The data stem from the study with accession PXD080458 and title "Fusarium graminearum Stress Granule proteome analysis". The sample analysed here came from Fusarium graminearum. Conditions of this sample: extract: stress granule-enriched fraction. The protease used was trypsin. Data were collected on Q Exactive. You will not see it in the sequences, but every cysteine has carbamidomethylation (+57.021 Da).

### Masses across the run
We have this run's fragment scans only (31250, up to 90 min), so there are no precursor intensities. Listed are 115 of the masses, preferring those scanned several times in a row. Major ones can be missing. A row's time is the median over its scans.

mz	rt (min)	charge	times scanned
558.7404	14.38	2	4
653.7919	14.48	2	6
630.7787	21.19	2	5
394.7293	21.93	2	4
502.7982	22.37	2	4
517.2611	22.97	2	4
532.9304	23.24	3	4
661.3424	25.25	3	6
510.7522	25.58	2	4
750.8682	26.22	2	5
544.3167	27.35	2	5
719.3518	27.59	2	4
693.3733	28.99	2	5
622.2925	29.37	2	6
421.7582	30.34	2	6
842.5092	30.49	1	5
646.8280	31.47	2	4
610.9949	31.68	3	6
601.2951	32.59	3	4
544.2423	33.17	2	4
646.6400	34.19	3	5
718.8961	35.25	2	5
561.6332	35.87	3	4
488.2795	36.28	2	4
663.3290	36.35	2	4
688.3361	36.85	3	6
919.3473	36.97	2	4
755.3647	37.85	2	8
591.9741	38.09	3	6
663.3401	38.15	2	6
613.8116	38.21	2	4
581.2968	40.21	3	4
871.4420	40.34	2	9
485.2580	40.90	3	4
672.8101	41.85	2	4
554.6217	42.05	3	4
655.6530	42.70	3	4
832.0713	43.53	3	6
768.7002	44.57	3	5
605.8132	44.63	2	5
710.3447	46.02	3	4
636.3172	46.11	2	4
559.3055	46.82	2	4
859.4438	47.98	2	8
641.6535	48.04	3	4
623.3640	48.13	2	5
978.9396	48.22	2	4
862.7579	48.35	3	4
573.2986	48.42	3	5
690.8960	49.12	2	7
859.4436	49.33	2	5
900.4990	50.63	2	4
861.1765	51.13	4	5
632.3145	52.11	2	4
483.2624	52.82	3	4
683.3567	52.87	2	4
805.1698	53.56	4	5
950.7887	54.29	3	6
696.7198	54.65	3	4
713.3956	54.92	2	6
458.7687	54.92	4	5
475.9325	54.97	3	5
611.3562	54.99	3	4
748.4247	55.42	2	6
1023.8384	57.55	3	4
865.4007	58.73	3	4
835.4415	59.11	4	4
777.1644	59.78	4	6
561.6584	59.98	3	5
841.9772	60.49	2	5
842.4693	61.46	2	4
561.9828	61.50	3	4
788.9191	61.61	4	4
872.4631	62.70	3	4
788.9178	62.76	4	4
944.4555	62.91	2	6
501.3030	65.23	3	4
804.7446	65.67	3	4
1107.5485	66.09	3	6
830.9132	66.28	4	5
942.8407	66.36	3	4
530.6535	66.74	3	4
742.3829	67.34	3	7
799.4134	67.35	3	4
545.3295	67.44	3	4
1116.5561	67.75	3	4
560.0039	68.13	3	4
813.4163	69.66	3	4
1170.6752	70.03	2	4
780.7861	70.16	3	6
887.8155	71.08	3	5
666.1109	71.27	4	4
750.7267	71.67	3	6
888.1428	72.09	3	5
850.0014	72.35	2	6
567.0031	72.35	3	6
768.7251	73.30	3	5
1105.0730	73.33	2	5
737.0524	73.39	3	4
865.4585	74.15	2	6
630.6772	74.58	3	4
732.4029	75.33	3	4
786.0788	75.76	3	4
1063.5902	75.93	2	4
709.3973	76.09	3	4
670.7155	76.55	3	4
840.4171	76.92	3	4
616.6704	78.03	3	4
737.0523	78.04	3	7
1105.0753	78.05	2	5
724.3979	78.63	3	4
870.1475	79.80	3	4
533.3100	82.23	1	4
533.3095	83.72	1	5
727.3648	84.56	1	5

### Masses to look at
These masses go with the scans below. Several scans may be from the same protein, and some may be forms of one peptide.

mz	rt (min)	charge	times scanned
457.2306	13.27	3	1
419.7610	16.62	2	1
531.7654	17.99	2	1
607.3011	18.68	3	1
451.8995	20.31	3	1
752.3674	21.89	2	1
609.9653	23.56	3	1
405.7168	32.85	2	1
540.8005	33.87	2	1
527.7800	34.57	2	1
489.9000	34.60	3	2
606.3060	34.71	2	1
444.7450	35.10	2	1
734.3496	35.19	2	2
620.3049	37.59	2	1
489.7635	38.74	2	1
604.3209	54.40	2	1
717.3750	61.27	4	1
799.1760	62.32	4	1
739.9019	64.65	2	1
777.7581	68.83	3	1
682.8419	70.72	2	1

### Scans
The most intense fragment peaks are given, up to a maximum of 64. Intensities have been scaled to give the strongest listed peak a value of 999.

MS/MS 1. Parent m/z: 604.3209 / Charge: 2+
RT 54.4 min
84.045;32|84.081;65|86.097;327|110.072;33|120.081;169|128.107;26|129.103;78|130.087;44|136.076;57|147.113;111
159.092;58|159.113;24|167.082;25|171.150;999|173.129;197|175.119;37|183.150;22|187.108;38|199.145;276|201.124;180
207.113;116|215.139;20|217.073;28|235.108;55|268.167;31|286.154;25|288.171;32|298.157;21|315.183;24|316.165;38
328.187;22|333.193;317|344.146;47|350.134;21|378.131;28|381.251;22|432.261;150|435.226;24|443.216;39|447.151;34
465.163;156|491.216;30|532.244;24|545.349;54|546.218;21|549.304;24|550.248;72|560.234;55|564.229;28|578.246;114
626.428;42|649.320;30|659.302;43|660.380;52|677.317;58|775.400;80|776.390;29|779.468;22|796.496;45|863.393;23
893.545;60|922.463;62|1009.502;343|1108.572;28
Peak identities:
- 147.113: y1 +K
- 333.193: y2 +W
- 432.261: y3 +V
- 545.349: y4 +I
- 660.380: y5 +D
- 775.400: y6 +D
- 922.463: y7 +F
- 1009.502: y8 +S
- 1108.572: y9 +V
- 199.145: b2 +VV
- 776.390: b7
- 129.103: y1-H2O
- 130.087: y1-NH3
- 315.183: y2-H2O
- 316.165: y2-NH3
- 268.167: b3-H2O
- 171.150: a2
- 159.113: internal-VS-CO
- 187.108: internal-VS
- 207.113: internal-SF-CO
- 235.108: internal-SF
- 286.154: internal-VW
- 328.187: internal-DIV
- 344.146: internal-DDI
- 350.134: internal-SFD
- 378.131: internal-FDD
- 443.216: internal-DDIV
- 465.163: internal-SFDD
- 491.216: internal-FDDI
- 84.081: imm. K-NH3
- 86.097: imm. L/I
- 120.081: imm. F
- 159.092: imm. W
Sequence: VVSFDDIVWK, 0.99
From: EngB-type G domain-containing protein (FUG_LOCUS73007, A0A2H3G8Z6, Gibberella zeae)

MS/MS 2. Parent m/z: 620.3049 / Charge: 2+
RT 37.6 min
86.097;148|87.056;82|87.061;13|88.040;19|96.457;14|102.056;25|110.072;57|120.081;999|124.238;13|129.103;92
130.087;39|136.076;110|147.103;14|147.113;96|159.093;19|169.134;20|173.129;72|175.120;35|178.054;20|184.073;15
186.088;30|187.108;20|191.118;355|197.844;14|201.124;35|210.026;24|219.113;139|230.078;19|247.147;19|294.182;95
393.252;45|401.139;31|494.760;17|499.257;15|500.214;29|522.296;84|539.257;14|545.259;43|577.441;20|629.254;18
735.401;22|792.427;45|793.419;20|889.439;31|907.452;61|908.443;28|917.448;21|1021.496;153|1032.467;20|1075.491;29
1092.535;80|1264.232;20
Peak identities:
- 147.113: y1 +K
- 294.182: y2 +F
- 393.252: y3 +V
- 522.296: y4 +E
- 735.401: y6 +NV
- 792.427: y7 +G
- 907.452: y8 +S[Formyl]
- 1021.496: y9 +N
- 1092.535: y10 +A
- 219.113: b2 +FA
- 129.103: y1-H2O
- 130.087: y1-NH3
- 889.439: y8-H2O
- 1075.491: b10-H2O
- 191.118: a2
- 186.088: internal-AN
- 230.078: internal-NS[Formyl]
- 247.147: internal-VF
- 401.139: internal-NS[Formyl]GN
- 87.056: imm. N
- 102.056: imm. E
- 120.081: imm. F
Sequence: FANS[Formyl]GNVEVFK, 0.90
From: HMG box domain-containing protein (FUG_LOCUS257677, A0A4E9DUW8, Gibberella zeae)

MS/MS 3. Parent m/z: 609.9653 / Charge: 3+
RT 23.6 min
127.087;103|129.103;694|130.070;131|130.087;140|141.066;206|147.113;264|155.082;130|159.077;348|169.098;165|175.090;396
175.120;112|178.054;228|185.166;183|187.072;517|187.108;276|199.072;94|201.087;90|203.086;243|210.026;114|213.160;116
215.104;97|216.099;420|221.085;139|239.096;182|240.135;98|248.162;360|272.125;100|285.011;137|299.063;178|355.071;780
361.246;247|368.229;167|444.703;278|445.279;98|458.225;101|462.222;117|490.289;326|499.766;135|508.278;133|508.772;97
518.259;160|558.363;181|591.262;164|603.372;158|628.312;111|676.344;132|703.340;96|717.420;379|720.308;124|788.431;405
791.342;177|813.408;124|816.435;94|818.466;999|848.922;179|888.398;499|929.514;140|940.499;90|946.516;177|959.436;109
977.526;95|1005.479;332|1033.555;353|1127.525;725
Peak identities:
- 147.113: y1 +K
- 462.222: y4 +EGE
- 591.262: y5 +E
- 720.308: y6 +E
- 791.342: y7 +A
- 888.398: y8 +P
- 444.703: y8++
- 959.436: y9 +A
- 1127.525: y11 +PA
- 628.312: y12++ +K
- 813.408: y16++
- 848.922: y17++ +A
- 203.086: b2 +MA
- 940.499: b10
- 129.103: y1-H2O
- 130.087: y1-NH3
- 130.070: y2-NH3++
- 676.344: y13-NH3++
- 175.090: a2
- 240.135: internal-PAA
- 272.125: internal-AEA
- 368.229: internal-KPAA
Sequence: MAEAGIKPAAPAEEEGEK, 0.99
From: RING-6 (Q0Q0M4, Gibberella zeae)

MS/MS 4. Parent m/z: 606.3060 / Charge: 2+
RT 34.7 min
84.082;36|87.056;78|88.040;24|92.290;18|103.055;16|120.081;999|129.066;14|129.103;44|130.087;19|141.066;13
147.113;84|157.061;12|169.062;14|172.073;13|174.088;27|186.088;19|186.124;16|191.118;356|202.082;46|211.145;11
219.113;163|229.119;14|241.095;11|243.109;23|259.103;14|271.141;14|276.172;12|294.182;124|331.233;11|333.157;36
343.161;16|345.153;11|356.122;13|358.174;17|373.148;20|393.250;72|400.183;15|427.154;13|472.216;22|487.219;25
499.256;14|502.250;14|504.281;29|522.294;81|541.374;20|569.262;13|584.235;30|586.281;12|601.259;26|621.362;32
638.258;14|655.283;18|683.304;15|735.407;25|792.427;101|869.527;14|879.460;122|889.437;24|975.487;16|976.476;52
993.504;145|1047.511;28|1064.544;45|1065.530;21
Against scan 2, the neutral mass is about 28.00 Da lighter. The peaks in common include scan 2's b2, y1, y2, y3, y4, y6 and y7. Shifted by that mass: scan 2's y8 to 879.460, y9 to 993.504, y10 to 1064.544.
Peak identities:
- 147.113: y1 +K
- 294.182: y2 +F
- 393.250: y3 +V
- 522.294: y4 +E
- 621.362: y5 +V
- 735.407: y6 +N
- 792.427: y7 +G
- 879.460: y8 +S
- 993.504: y9 +N
- 1064.544: y10 +A
- 219.113: b2 +FA
- 333.157: b3 +N
- 129.103: y1-H2O
- 130.087: y1-NH3
- 276.172: y2-H2O
- 504.281: y4-H2O
- 975.487: y9-H2O
- 976.476: y9-NH3
- 1047.511: y10-NH3
- 191.118: a2
- 172.073: internal-GN
- 174.088: internal-NS-CO
- 186.088: internal-AN
- 202.082: internal-NS
- 229.119: internal-VE
- 241.095: internal-NSG-H2O
- 259.103: internal-NSG
- 271.141: internal-GNV
- 343.161: internal-NVE
- 358.174: internal-SGNV
- 373.148: internal-NSGN
- 400.183: internal-GNVE
- 84.082: imm. K-NH3
- 87.056: imm. N
- 120.081: imm. F
Sequence: FANSGNVEVFK, 0.99
From: HMG box domain-containing protein (FUG_LOCUS257677, A0A4E9DUW8, Gibberella zeae)

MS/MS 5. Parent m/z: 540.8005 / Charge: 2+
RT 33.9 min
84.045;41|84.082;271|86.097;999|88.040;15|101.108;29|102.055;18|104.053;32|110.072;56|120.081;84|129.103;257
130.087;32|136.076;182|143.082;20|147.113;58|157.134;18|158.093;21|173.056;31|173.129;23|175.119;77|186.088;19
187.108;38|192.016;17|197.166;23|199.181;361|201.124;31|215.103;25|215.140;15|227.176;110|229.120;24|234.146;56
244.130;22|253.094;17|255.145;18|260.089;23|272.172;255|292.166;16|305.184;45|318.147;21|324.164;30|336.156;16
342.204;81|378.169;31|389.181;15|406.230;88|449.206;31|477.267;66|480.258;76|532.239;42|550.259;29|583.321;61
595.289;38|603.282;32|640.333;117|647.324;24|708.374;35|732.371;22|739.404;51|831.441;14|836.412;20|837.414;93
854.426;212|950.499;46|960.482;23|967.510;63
Peak identities:
- 147.113: y1 +K
- 234.146: y2 +S
- 305.184: y3 +A
- 406.230: y4 +T
- 477.267: y5 +A
- 640.333: y6 +Y
- 739.404: y7 +V
- 854.426: y8 +D
- 967.510: y9 +L
- 227.176: b2 +IL
- 342.204: b3 +D
- 129.103: y1-H2O
- 130.087: y1-NH3
- 836.412: y8-H2O
- 199.181: a2
- 187.108: internal-DV-CO
- 201.124: internal-LD-CO
- 215.103: internal-DV
- 229.120: internal-LD
- 244.130: internal-ATA
- 318.147: internal-YAT-H2O
- 336.156: internal-YAT
- 378.169: internal-DVY
- 449.206: internal-DVYA
- 84.082: imm. K-NH3
- 86.097: imm. L/I
- 88.040: imm. D
- 101.108: imm. K
- 136.076: imm. Y
Sequence: ILDVYATASK, 0.99
From: EngB-type G domain-containing protein (FUG_LOCUS73007, A0A2H3G8Z6, Gibberella zeae)

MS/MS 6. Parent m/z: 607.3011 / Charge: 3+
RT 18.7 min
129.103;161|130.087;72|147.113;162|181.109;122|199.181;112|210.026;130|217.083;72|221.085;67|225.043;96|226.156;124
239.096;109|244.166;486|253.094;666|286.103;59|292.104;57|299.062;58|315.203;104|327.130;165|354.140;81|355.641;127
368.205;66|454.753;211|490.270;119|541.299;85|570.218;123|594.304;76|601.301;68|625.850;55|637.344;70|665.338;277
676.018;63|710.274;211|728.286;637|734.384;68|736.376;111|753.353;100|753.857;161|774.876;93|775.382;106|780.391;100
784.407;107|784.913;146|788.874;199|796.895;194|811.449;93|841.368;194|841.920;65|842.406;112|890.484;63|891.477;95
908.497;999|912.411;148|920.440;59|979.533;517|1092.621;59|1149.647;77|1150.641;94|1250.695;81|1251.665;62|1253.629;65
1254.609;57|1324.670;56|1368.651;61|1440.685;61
Peak identities:
- 147.113: y1 +K
- 244.166: y2 +P
- 315.203: y3 +A
- 541.299: y5 +PE
- 811.449: y7 +NR
- 908.497: y8 +P
- 454.753: y8++
- 979.533: y9 +A
- 490.270: y9++
- 1092.621: y10 +I
- 1149.647: y11 +G
- 1250.695: y12 +T
- 625.850: y12++
- 784.407: y15++ +TSE
- 841.920: y16++ +D
- 253.094: b2 +HD
- 354.140: b3 +T
- 570.218: b5 +SE
- 728.286: b7 +TG
- 841.368: b8 +I
- 912.411: b9 +A
- 753.353: b14++
- 788.874: b15++ +A
- 129.103: y1-H2O
- 130.087: y1-NH3
- 226.156: y2-H2O
- 890.484: y8-H2O
- 891.477: y8-NH3
- 327.130: b6-H2O++
- 710.274: b7-H2O
- 355.641: b7-H2O++
- 601.301: p-H2O+++
- 217.083: internal-DT
- 368.205: internal-PNR
- 594.304: internal-PNRPE
- 665.338: internal-PNRPEA
- 753.857: b14++ 13C
- 784.913: y15++ 13C
- 1150.641: y11 13C
Sequence: HDTSETGIAPNRPEAPK, 0.99
From: EngB-type G domain-containing protein (FUG_LOCUS73007, A0A2H3G8Z6, Gibberella zeae)

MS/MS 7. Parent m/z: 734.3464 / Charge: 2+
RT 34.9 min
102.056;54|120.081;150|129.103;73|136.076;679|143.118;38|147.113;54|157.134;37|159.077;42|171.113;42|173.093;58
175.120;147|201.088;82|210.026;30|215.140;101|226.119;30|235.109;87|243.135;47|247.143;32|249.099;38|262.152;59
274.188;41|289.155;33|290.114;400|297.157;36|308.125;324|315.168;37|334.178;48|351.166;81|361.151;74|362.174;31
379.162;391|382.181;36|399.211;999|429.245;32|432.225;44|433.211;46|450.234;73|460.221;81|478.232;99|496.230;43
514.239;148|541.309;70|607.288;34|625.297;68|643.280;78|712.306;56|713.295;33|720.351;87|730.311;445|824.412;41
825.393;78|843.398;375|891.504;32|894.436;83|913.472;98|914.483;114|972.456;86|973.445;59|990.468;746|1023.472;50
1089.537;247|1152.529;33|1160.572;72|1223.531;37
Peak identities:
- 175.120: y1 +R
- 262.152: y2 +S
- 399.211: y3 +H
- 514.239: y4 +N[Deamidated]
- 643.280: y5 +E
- 730.311: y6 +S
- 843.398: y7 +I
- 990.468: y8 +F
- 1089.537: y9 +V
- 1160.572: y10 +A
- 308.125: b3 +GSY
- 379.162: b4 +A
- 478.232: b5 +V
- 625.297: b6 +F
- 382.181: y3-NH3
- 496.230: y4-H2O
- 712.306: y6-H2O
- 825.393: y7-H2O
- 972.456: y8-H2O
- 973.445: y8-NH3
- 290.114: b3-H2O
- 361.151: b4-H2O
- 460.221: b5-H2O
- 607.288: b6-H2O
- 351.166: a4
- 450.234: a5
- 143.118: internal-AV-CO
- 171.113: internal-AV
- 235.109: internal-YA
- 247.143: internal-VF
- 334.178: internal-YAV
- 102.056: imm. E
- 120.081: imm. F
- 136.076: imm. Y
Sequence: GSYAVFISEN[Deamidated]HSR, 0.99
From: HMG box domain-containing protein (FUG_LOCUS257677, A0A4E9DUW8, Gibberella zeae)

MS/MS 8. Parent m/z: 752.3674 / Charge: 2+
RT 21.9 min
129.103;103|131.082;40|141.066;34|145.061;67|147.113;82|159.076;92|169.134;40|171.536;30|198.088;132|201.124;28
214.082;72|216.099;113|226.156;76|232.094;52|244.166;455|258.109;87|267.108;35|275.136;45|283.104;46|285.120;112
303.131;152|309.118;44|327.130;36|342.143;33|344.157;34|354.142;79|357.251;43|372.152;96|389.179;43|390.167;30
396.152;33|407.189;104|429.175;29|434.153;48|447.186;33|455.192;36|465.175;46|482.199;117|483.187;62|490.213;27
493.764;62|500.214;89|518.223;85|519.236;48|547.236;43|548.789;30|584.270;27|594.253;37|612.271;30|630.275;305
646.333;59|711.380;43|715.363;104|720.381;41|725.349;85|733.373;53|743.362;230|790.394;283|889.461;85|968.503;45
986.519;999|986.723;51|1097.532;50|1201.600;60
Peak identities:
- 147.113: y1 +K
- 244.166: y2 +P
- 357.251: y3 +I
- 646.333: y6 +SSD
- 733.373: y7 +S
- 790.394: y8 +G
- 889.461: y9 +V
- 986.519: y10 +P
- 493.764: y10++
- 1201.600: y12 +SQ
- 159.076: b2 +AS
- 216.099: b3 +G
- 303.131: b4 +S
- 390.167: b5 +S
- 518.223: b6 +Q
- 129.103: y1-H2O
- 226.156: y2-H2O
- 715.363: y7-H2O
- 968.503: y10-H2O
- 1097.532: y11-NH3
- 548.789: y11-H2O++
- 141.066: b2-H2O
- 198.088: b3-H2O
- 285.120: b4-H2O
- 372.152: b5-H2O
- 500.214: b6-H2O
- 131.082: a2
- 275.136: a4
- 743.362: p-H2O++
- 145.061: internal-SG
- 214.082: internal-SGS-H2O
- 232.094: internal-SGS
Sequence: ASGSSQPVGSSSDIPK, 0.99
From: EngB-type G domain-containing protein (FUG_LOCUS73007, A0A2H3G8Z6, Gibberella zeae)

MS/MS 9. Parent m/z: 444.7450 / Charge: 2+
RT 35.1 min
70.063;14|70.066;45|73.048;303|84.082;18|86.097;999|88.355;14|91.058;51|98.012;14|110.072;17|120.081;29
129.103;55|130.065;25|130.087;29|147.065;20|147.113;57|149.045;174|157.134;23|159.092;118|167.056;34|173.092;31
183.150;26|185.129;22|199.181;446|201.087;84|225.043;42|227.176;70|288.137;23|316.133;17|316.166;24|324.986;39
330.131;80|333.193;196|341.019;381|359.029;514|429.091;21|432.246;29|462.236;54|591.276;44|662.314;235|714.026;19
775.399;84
Peak identities:
- 147.113: y1 +K
- 333.193: y2 +W
- 462.236: y3 +E
- 591.276: y4 +E
- 662.314: y5 +A
- 775.399: y6 +L
- 227.176: b2 +LL
- 129.103: y1-H2O
- 130.087: y1-NH3
- 316.166: y2-NH3
- 199.181: a2
- 157.134: internal-LA-CO
- 173.092: internal-AE-CO
- 185.129: internal-LA
- 201.087: internal-AE
- 330.131: internal-AEE
- 84.082: imm. K-NH3
- 86.097: imm. L/I
- 159.092: imm. W
Sequence: LLAEEWK, 0.99
From: HMG box domain-containing protein (FUG_LOCUS257677, A0A4E9DUW8, Gibberella zeae)

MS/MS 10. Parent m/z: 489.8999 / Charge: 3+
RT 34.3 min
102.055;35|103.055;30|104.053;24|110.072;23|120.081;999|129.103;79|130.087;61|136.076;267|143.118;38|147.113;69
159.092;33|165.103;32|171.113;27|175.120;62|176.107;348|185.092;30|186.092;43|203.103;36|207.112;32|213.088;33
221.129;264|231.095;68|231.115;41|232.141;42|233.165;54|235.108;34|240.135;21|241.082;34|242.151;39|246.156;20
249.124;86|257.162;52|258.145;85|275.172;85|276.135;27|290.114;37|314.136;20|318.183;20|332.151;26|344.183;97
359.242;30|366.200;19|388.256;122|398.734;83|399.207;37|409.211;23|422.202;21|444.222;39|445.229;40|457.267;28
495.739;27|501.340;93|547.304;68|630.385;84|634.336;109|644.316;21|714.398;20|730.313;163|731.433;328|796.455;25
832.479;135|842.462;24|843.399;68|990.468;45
The same neutral mass as scan 7, at another charge. The peaks in common include scan 7's y1, y3, y6, y7 and y8.
Peak identities:
- 175.120: y1 +R
- 399.207: y3 +HS
- 730.313: y6 +SEN[Deamidated]
- 843.399: y7 +I
- 422.202: y7++
- 990.468: y8 +F
- 495.739: y8++
- 290.114: b3-H2O
- 318.183: internal-AVF
- 102.055: imm. E
- 110.072: imm. H
- 120.081: imm. F
- 136.076: imm. Y
Sequence: GSYAVFISEN[Deamidated]HSR, 0.55
From: HMG box domain-containing protein (FUG_LOCUS257677, A0A4E9DUW8, Gibberella zeae), if the peptide is right

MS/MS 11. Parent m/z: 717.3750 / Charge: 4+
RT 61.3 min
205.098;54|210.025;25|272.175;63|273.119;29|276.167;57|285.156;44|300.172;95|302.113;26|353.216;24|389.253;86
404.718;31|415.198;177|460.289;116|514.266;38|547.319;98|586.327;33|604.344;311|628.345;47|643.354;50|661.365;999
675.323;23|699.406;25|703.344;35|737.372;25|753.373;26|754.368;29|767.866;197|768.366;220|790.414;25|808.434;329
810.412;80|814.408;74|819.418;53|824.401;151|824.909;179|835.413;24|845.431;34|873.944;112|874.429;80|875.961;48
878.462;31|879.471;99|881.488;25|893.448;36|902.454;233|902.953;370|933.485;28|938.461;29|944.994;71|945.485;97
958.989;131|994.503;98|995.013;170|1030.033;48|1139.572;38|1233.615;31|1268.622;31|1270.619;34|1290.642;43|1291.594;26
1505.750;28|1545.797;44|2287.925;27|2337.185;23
Peak identities:
- 276.167: y2 +TR
- 389.253: y3 +I
- 460.289: y4 +A
- 547.319: y5 +S
- 604.344: y6 +G
- 661.365: y7 +G
- 808.434: y8 +F
- 404.718: y8++
- 879.471: y9 +A
- 300.172: b2 +LW
- 415.198: b3 +D
- 514.266: b4 +V
- 814.408: b7 +GKD
- 1139.572: b10 +PID
- 1268.622: b11 +E
- 703.344: b12++ +H
- 767.866: b13++ +E
- 824.401: b14++ +L
- 873.944: b15++ +V
- 902.454: b16++ +G
- 958.989: b17++ +L
- 994.503: b18++ +A
- 1030.033: b19++ +A
- 586.327: y6-H2O
- 643.354: y7-H2O
- 790.414: y8-H2O
- 933.485: y10-NH3
- 893.448: b8-H2O
- 272.175: a2
- 205.098: internal-FG
- 273.119: internal-GGSA
- 302.113: internal-WD
- 768.366: b13++ 13C
- 824.909: b14++ 13C
- 902.953: b16++ 13C
- 995.013: b18++ 13C
Sequence: LWDVGKDPIDEHELVGLAAFGGSAITR, 0.99
From: ATP-dependent (S)-NAD(P)H-hydrate dehydratase (FUG_LOCUS257817, A0A2H3FTI6, Gibberella zeae)

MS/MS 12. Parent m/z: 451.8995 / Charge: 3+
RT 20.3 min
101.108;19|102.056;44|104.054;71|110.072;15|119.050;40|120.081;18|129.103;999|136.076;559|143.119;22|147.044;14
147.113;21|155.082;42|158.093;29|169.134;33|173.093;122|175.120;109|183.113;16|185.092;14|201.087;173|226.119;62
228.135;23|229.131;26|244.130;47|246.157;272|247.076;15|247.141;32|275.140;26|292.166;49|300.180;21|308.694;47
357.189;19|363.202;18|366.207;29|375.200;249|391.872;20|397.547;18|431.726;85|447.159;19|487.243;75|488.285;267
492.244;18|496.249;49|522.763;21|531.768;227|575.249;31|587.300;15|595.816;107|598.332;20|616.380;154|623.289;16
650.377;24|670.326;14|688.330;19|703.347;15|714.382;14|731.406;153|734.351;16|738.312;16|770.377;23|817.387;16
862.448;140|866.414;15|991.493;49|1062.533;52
Peak identities:
- 175.120: y1 +R
- 246.157: y2 +A
- 375.200: y3 +E
- 488.285: y4 +I
- 616.380: y5 +K
- 308.694: y5++
- 731.406: y6 +D
- 366.207: y6++
- 862.448: y7 +M
- 431.726: y7++
- 991.493: y8 +E
- 496.249: y8++
- 1062.533: y9 +A
- 531.768: y9++
- 595.816: y10++ +K
- 397.547: y10+++
- 292.166: b2 +YK
- 363.202: b3 +A
- 492.244: b4 +E
- 623.289: b5 +M
- 738.312: b6 +D
- 866.414: b7 +K
- 158.093: y1-NH3
- 229.131: y2-NH3
- 357.189: y3-H2O
- 300.180: y5-NH3++
- 714.382: y6-NH3
- 487.243: y8-H2O++
- 522.763: y9-H2O++
- 587.300: y10-NH3++
- 275.140: b2-NH3
- 173.093: internal-AE-CO
- 201.087: internal-AE
- 244.130: internal-DK
- 247.076: internal-MD
- 447.159: internal-AEMD
- 101.108: imm. K
- 102.056: imm. E
- 104.054: imm. M
- 136.076: imm. Y
Sequence: YKAEMDKIEAR, 0.99
From: HMG box domain-containing protein (FUG_LOCUS257677, A0A4E9DUW8, Gibberella zeae)

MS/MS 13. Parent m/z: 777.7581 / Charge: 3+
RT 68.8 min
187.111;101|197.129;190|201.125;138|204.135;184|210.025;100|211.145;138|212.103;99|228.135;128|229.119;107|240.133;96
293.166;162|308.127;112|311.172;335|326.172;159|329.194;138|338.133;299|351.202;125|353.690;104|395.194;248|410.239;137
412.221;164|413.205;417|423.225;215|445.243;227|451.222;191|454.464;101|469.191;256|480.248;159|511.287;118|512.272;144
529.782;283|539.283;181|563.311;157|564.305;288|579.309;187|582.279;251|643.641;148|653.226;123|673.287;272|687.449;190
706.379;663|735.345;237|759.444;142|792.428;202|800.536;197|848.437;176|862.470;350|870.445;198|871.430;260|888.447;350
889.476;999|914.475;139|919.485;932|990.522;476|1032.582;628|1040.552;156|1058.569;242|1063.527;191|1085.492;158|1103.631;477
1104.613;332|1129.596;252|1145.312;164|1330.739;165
Peak identities:
- 204.135: y2 +GK
- 351.202: y3 +F
- 480.248: y4 +E
- 579.309: y5 +V
- 792.428: y7 +NV
- 889.476: y8 +P
- 445.243: y8++
- 990.522: y9 +T
- 1103.631: y10 +L
- 1330.739: y13 +GAV
- 888.447: b8
- 1058.569: b10 +IG
- 1129.596: b11 +A
- 187.111: y2-NH3
- 338.133: b3-NH3
- 451.222: b4-NH3
- 563.311: b5-H2O
- 564.305: b5-NH3
- 870.445: b8-H2O
- 871.430: b8-NH3
- 1040.552: b10-H2O
- 228.135: internal-GAV
- 308.127: internal-SGY
- 311.172: internal-PNV
- 410.239: internal-PNVV
- 412.221: internal-TPNV
- 539.283: internal-PNVVE
Sequence: QPELISGYIGAVLTPNVVEFGK, 0.99
From: ATP-dependent (S)-NAD(P)H-hydrate dehydratase (FUG_LOCUS257817, A0A2H3FTI6, Gibberella zeae)

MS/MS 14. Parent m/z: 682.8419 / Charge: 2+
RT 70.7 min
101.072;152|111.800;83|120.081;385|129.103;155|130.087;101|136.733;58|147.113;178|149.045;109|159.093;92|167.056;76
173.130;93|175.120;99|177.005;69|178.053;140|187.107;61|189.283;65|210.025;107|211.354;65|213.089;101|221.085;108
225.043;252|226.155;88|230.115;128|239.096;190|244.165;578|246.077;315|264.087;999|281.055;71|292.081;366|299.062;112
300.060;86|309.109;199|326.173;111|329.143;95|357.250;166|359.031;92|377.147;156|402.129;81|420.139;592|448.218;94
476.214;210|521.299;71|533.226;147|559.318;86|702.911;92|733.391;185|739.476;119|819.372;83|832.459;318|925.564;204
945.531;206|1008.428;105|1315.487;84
Peak identities: nothing assigned
Sequence: not identified

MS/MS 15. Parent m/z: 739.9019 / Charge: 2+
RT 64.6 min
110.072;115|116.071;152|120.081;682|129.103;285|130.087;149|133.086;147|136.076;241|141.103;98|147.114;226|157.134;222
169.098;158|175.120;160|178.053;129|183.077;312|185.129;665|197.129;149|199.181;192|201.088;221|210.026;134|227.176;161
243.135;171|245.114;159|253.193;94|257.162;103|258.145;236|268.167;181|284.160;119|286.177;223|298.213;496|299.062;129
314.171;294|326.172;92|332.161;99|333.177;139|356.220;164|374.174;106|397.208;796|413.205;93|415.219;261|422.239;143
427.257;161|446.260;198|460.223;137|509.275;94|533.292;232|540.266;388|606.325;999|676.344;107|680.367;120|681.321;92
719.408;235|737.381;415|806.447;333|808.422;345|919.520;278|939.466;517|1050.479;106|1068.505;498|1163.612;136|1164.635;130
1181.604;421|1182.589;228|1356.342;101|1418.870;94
Peak identities:
- 147.114: y1 +K
- 333.177: y3 +GE
- 446.260: y4 +L
- 533.292: y5 +S
- 680.367: y6 +F
- 737.381: y7 +G
- 808.422: y8 +A
- 939.466: y9 +M
- 1068.505: y10 +E
- 1181.604: y11 +L
- 185.129: b2 +LA
- 298.213: b3 +I
- 129.103: y1-H2O
- 130.087: y1-NH3
- 258.145: y2-H2O
- 1050.479: y10-H2O
- 157.134: a2
- 356.220: internal-ILE
- 374.174: internal-LEM
- 427.257: internal-AILE
- 120.081: imm. F
Sequence: LAILEMAGFSLGEK, 0.99
From: EngB-type G domain-containing protein (FUG_LOCUS73007, A0A2H3G8Z6, Gibberella zeae)

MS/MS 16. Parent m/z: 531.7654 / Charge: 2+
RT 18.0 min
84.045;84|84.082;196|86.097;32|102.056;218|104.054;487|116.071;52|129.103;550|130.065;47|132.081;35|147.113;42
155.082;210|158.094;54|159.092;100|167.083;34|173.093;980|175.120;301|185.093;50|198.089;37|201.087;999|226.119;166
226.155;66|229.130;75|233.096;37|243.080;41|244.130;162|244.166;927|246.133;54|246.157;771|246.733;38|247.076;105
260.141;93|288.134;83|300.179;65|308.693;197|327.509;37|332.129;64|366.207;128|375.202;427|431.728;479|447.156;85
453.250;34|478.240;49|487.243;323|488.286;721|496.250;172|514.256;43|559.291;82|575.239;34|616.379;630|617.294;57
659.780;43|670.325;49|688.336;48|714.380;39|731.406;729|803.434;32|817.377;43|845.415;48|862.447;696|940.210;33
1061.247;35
Against scan 12, this peptide measures about 291.16 Da lighter. Shared peaks include scan 12's y4, y5, y5++, y6, y6++, y7, y7++ and y8++. Moved by the same mass: that scan's b4 to 201.087 (b2 here), b5 to 332.129 (b3 here), b6 to 447.156 (b4 here).
Peak identities:
- 175.120: y1 +R
- 246.157: y2 +A
- 375.202: y3 +E
- 488.286: y4 +I
- 616.379: y5 +K
- 308.693: y5++
- 731.406: y6 +D
- 366.207: y6++
- 862.447: y7 +M
- 431.728: y7++
- 496.250: y8++ +E
- 201.087: b2 +AE
- 332.129: b3 +M
- 447.156: b4 +D
- 688.336: b6 +KI
- 817.377: b7 +E
- 158.094: y1-NH3
- 229.130: y2-NH3
- 300.179: y5-NH3++
- 714.380: y6-NH3
- 845.415: y7-NH3
- 487.243: y8-H2O++
- 670.325: b6-H2O
- 173.093: a2
- 244.130: internal-DK
- 247.076: internal-MD
- 84.045: imm. E-H2O
- 84.082: imm. K-NH3
- 86.097: imm. L/I
- 102.056: imm. E
- 104.054: imm. M
Sequence: AEMDKIEAR, 0.99
From: HMG box domain-containing protein (FUG_LOCUS257677, A0A4E9DUW8, Gibberella zeae)

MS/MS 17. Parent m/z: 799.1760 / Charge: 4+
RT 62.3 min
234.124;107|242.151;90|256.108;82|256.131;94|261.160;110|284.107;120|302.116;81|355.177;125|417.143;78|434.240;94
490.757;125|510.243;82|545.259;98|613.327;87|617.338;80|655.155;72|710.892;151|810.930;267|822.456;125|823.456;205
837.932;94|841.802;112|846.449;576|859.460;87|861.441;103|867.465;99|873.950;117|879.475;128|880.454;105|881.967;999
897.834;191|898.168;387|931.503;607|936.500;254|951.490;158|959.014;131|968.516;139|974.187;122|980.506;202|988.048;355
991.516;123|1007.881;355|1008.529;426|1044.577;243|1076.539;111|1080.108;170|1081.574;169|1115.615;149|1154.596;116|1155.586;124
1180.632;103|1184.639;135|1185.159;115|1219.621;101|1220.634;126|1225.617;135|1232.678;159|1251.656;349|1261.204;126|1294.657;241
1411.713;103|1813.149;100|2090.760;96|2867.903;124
Peak identities: nothing assigned
Sequence: unassigned

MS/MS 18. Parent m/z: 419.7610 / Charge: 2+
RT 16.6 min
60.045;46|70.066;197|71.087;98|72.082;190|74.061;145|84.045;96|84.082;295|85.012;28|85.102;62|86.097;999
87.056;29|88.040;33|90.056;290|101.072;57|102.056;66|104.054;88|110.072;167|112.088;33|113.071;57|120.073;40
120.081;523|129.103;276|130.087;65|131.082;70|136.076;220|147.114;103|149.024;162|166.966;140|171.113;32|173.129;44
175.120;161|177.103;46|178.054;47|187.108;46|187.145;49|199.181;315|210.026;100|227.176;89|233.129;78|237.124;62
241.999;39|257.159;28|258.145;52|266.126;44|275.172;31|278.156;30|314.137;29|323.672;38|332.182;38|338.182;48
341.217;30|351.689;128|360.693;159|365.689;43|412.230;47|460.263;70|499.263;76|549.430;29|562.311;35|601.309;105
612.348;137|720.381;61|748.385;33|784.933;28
Peak identities:
- 147.114: y1 +K
- 275.172: y2 +Q
- 412.230: y3 +H
- 499.263: y4 +S
- 612.348: y5 +I
- 227.176: b2 +LL
- 129.103: y1-H2O
- 130.087: y1-NH3
- 257.159: y2-H2O
- 258.145: y2-NH3
- 199.181: a2
- 338.182: internal-ISH
- 60.045: imm. S
- 84.045: imm. Q-NH3
- 84.082: imm. K-NH3
- 86.097: imm. L/I
- 101.072: imm. Q
- 110.072: imm. H
Sequence: LLISHQK, 0.99
From: RING-6 (Q0Q0M4, Gibberella zeae)

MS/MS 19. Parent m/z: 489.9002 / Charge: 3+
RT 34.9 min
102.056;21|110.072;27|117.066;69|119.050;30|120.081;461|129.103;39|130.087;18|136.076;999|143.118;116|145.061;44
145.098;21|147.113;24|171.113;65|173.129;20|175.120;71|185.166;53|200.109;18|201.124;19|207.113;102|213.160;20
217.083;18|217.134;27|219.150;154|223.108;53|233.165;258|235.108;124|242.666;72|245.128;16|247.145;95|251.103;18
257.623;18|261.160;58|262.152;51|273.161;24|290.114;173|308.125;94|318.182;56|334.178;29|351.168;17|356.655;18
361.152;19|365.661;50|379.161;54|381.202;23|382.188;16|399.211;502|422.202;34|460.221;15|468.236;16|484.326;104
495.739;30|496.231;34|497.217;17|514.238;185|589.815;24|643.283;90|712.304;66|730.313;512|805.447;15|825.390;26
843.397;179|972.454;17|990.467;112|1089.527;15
Same neutral mass as scan 7, in a different charge state and at about the same time. Recurring here: scan 7's y2, y3, y4, y5, y6, y7, y8 and y9.
Peak identities:
- 175.120: y1 +R
- 262.152: y2 +S
- 399.211: y3 +H
- 200.109: y3++
- 514.238: y4 +N[Deamidated]
- 257.623: y4++
- 643.283: y5 +E
- 730.313: y6 +S
- 365.661: y6++
- 843.397: y7 +I
- 422.202: y7++
- 990.467: y8 +F
- 495.739: y8++
- 1089.527: y9 +V
- 145.061: b2 +GS
- 308.125: b3 +Y
- 379.161: b4 +A
- 245.128: y2-NH3
- 381.202: y3-H2O
- 382.188: y3-NH3
- 496.231: y4-H2O
- 497.217: y4-NH3
- 712.304: y6-H2O
- 356.655: y6-H2O++
- 825.390: y7-H2O
- 972.454: y8-H2O
- 290.114: b3-H2O
- 361.152: b4-H2O
- 460.221: b5-H2O
- 117.066: a2
- 351.168: a4
- 143.118: internal-AV-CO
- 171.113: internal-AV
- 173.129: internal-IS-CO
- 201.124: internal-IS
- 207.113: internal-YA-CO
- 217.083: internal-SE
- 219.150: internal-VF-CO
- 223.108: internal-SY-CO
- 233.165: internal-FI-CO
- 235.108: internal-YA
- 247.145: internal-VF
- 251.103: internal-SY
- 261.160: internal-FI
- 318.182: internal-AVF
- 334.178: internal-YAV
- 102.056: imm. E
- 110.072: imm. H
- 120.081: imm. F
- 136.076: imm. Y
Sequence: GSYAVFISEN[Deamidated]HSR, 0.99
From: HMG box domain-containing protein (FUG_LOCUS257677, A0A4E9DUW8, Gibberella zeae)

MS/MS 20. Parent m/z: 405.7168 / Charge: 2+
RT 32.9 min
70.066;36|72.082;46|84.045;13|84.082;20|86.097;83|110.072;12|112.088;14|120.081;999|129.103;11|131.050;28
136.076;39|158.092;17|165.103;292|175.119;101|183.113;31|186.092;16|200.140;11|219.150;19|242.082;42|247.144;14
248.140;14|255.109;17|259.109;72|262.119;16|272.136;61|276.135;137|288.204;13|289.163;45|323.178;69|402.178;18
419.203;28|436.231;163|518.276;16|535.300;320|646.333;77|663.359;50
Peak identities:
- 175.119: y1 +R
- 535.300: y5
- 663.359: y6 +Q
- 276.135: b2 +FQ
- 158.092: y1-NH3
- 518.276: y5-NH3
- 646.333: y6-NH3
- 259.109: b2-NH3
- 248.140: a2
- 84.045: imm. Q-NH3
- 112.088: imm. R-NH3
- 120.081: imm. F
Sequence: FQAAFAR, 0.90
From: Myo-inositol 2-dehydrogenase (FUG_LOCUS561857, A0A4U9FK29, Gibberella zeae)

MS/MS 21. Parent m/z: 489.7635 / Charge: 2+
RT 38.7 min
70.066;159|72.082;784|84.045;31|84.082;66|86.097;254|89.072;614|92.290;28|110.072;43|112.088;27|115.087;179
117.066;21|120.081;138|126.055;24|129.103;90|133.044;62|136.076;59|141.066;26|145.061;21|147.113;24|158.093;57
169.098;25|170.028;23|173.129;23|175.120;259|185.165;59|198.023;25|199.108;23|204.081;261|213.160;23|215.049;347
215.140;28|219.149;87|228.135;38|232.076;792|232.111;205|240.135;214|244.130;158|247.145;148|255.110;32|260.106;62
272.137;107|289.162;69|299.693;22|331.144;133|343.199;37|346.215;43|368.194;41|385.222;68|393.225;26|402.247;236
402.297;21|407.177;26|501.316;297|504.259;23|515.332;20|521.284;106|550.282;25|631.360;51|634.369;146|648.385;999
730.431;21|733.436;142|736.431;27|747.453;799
Peak identities:
- 175.120: y1 +R
- 289.162: y2 +N
- 402.247: y3 +L
- 501.316: y4 +V
- 648.385: y5 +F
- 747.453: y6 +V
- 232.076: b2 +AC
- 331.144: b3 +V
- 158.093: y1-NH3
- 272.137: y2-NH3
- 385.222: y3-NH3
- 631.360: y5-NH3
- 730.431: y6-NH3
- 204.081: a2
- 185.165: internal-VL-CO
- 213.160: internal-VL
- 219.149: internal-VF-CO
- 228.135: internal-LN
- 232.111: internal-CV-CO
- 247.145: internal-VF
- 260.106: internal-CV
- 346.215: internal-VFV
- 407.177: internal-CVF
- 72.082: imm. V
- 86.097: imm. L/I
- 112.088: imm. R-NH3
- 120.081: imm. F
- 133.044: imm. C(cam)
Sequence: ACVFVLNR, 0.99
From: mRNA-decapping enzyme-like protein (FUG_LOCUS511782, A0A4E9EL38, Gibberella zeae)

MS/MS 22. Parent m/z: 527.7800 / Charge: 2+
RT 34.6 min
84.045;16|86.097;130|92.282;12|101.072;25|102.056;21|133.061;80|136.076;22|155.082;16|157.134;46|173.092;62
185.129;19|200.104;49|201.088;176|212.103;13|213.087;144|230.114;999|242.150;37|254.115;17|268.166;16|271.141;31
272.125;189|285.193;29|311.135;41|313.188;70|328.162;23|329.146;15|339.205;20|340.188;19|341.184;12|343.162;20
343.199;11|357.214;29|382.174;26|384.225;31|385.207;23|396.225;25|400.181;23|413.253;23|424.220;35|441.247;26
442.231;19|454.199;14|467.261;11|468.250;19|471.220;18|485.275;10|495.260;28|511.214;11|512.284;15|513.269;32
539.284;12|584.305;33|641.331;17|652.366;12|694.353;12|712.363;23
Peak identities:
- 133.061: y1 +N
- 230.114: y2 +P
- 343.199: y3 +L
- 201.088: b2 +AE
- 272.125: b3 +A
- 385.207: b4 +I
- 513.269: b5 +Q
- 584.305: b6 +A
- 712.363: b8 +AG
- 212.103: y2-H2O
- 213.087: y2-NH3
- 254.115: b3-H2O
- 495.260: b5-H2O
- 694.353: b8-H2O
- 173.092: a2
- 357.214: a4
- 485.275: a5
- 157.134: internal-AI-CO
- 185.129: internal-AI
- 200.104: internal-QA
- 242.150: internal-IQ
- 268.166: internal-GLP
- 271.141: internal-QAA
- 313.188: internal-AIQ
- 328.162: internal-QAAG
- 339.205: internal-AGLP
- 384.225: internal-AIQA
- 442.231: internal-EAIQ
- 84.045: imm. E-H2O
- 86.097: imm. L/I
- 101.072: imm. Q
- 102.056: imm. E
Sequence: AEAIQAAGLPN, 0.99
From: HMG box domain-containing protein (FUG_LOCUS257677, A0A4E9DUW8, Gibberella zeae)

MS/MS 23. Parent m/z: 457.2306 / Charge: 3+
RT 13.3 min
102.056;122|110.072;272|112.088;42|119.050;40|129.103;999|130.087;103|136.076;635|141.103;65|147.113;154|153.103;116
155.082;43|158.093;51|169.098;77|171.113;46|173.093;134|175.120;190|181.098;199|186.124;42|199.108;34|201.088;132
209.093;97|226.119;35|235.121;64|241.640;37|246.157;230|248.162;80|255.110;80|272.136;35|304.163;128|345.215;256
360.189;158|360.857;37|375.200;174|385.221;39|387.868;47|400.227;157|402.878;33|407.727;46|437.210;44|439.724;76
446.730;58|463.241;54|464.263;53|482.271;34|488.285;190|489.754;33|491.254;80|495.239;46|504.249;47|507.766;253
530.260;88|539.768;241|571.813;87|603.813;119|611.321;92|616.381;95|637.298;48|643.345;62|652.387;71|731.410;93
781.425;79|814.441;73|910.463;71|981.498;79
Compared with scan 12, this peptide measures about 15.99 Da heavier. Shared peaks include scan 12's y1, y2, y3, y4, y5 and y6. Shifted by that mass, divided by the ion's charge: that scan's y7++ to 439.724, y8++ to 504.249, y9++ to 539.768, y10++ to 603.813, y10+++ to 402.878.
Peak identities:
- 175.120: y1 +R
- 246.157: y2 +A
- 375.200: y3 +E
- 488.285: y4 +I
- 616.381: y5 +K
- 731.410: y6 +D
- 439.724: y7++ +M[Oxidation]
- 504.249: y8++ +E
- 539.768: y9++ +A
- 603.813: y10++ +K
- 402.878: y10+++
- 158.093: y1-NH3
- 814.441: y7-CH4SO
- 407.727: y7-CH4SO++
- 495.239: y8-H2O++
- 507.766: y9-CH4SO++
- 571.813: y10-CH4SO++
- 102.056: imm. E
- 112.088: imm. R-NH3
- 136.076: imm. Y
Sequence: YKAEM[Oxidation]DKIEAR, 0.99
From: HMG box domain-containing protein (FUG_LOCUS257677, A0A4E9DUW8, Gibberella zeae)

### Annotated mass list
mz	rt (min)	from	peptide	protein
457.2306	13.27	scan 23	YKAEM[Oxidation]DKIEAR	HMG box domain-containing protein (A0A4E9DUW8)
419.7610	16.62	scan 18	LLISHQK	RING-6 (Q0Q0M4)
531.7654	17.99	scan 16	AEMDKIEAR	HMG box domain-containing protein (A0A4E9DUW8)
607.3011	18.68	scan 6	HDTSETGIAPNRPEAPK	EngB-type G domain-containing protein (A0A2H3G8Z6)
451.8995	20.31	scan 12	YKAEMDKIEAR	HMG box domain-containing protein (A0A4E9DUW8)
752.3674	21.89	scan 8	ASGSSQPVGSSSDIPK	EngB-type G domain-containing protein (A0A2H3G8Z6)
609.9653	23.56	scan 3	MAEAGIKPAAPAEEEGEK	RING-6 (Q0Q0M4)
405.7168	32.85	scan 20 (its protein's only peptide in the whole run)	FQAAFAR	Myo-inositol 2-dehydrogenase (A0A4U9FK29) (rests on one peptide)
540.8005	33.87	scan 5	ILDVYATASK	EngB-type G domain-containing protein (A0A2H3G8Z6)
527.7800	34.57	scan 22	AEAIQAAGLPN	HMG box domain-containing protein (A0A4E9DUW8)
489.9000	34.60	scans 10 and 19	GSYAVFISEN[Deamidated]HSR	HMG box domain-containing protein (A0A4E9DUW8)
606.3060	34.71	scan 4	FANSGNVEVFK	HMG box domain-containing protein (A0A4E9DUW8)
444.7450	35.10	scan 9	LLAEEWK	HMG box domain-containing protein (A0A4E9DUW8)
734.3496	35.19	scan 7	GSYAVFISEN[Deamidated]HSR	HMG box domain-containing protein (A0A4E9DUW8)
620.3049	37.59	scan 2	FANS[Formyl]GNVEVFK	HMG box domain-containing protein (A0A4E9DUW8)
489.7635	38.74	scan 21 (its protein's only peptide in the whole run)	ACVFVLNR	mRNA-decapping enzyme-like protein (A0A4E9EL38) (rests on one peptide)
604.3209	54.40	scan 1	VVSFDDIVWK	EngB-type G domain-containing protein (A0A2H3G8Z6)
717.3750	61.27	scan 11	LWDVGKDPIDEHELVGLAAFGGSAITR	ATP-dependent (S)-NAD(P)H-hydrate dehydratase (A0A2H3FTI6)
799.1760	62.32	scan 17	unlabelled	-
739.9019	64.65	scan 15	LAILEMAGFSLGEK	EngB-type G domain-containing protein (A0A2H3G8Z6)
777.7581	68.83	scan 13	QPELISGYIGAVLTPNVVEFGK	ATP-dependent (S)-NAD(P)H-hydrate dehydratase (A0A2H3FTI6)
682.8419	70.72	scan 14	unlabelled	-

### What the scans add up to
- Scans 1, 5, 6, 8 and 15: 5 peptides of EngB-type G domain-containing protein (FUG_LOCUS73007, A0A2H3G8Z6, Gibberella zeae). These scans cover residues 47-62, 80-96, 349-358, 377-390 and 404-413 of its 414 residues.
- Scans 2, 4, 7, 9, 12, 16, 19, 22 and 23: 6 peptides of HMG box domain-containing protein (FUG_LOCUS257677, A0A4E9DUW8, Gibberella zeae). These scans cover residues 307-337 and 358-379 of its 379 residues. Scan 10 may belong here too.
- Scans 3 and 18: 2 peptides of RING-6 (Q0Q0M4, Gibberella zeae). These scans cover residues 32-38 and 252-269 of its 305 residues.
- Scans 11 and 13: 2 peptides of ATP-dependent (S)-NAD(P)H-hydrate dehydratase (FUG_LOCUS257817, A0A2H3FTI6, Gibberella zeae). These scans cover residues 178-199 and 282-308 of its 350 residues.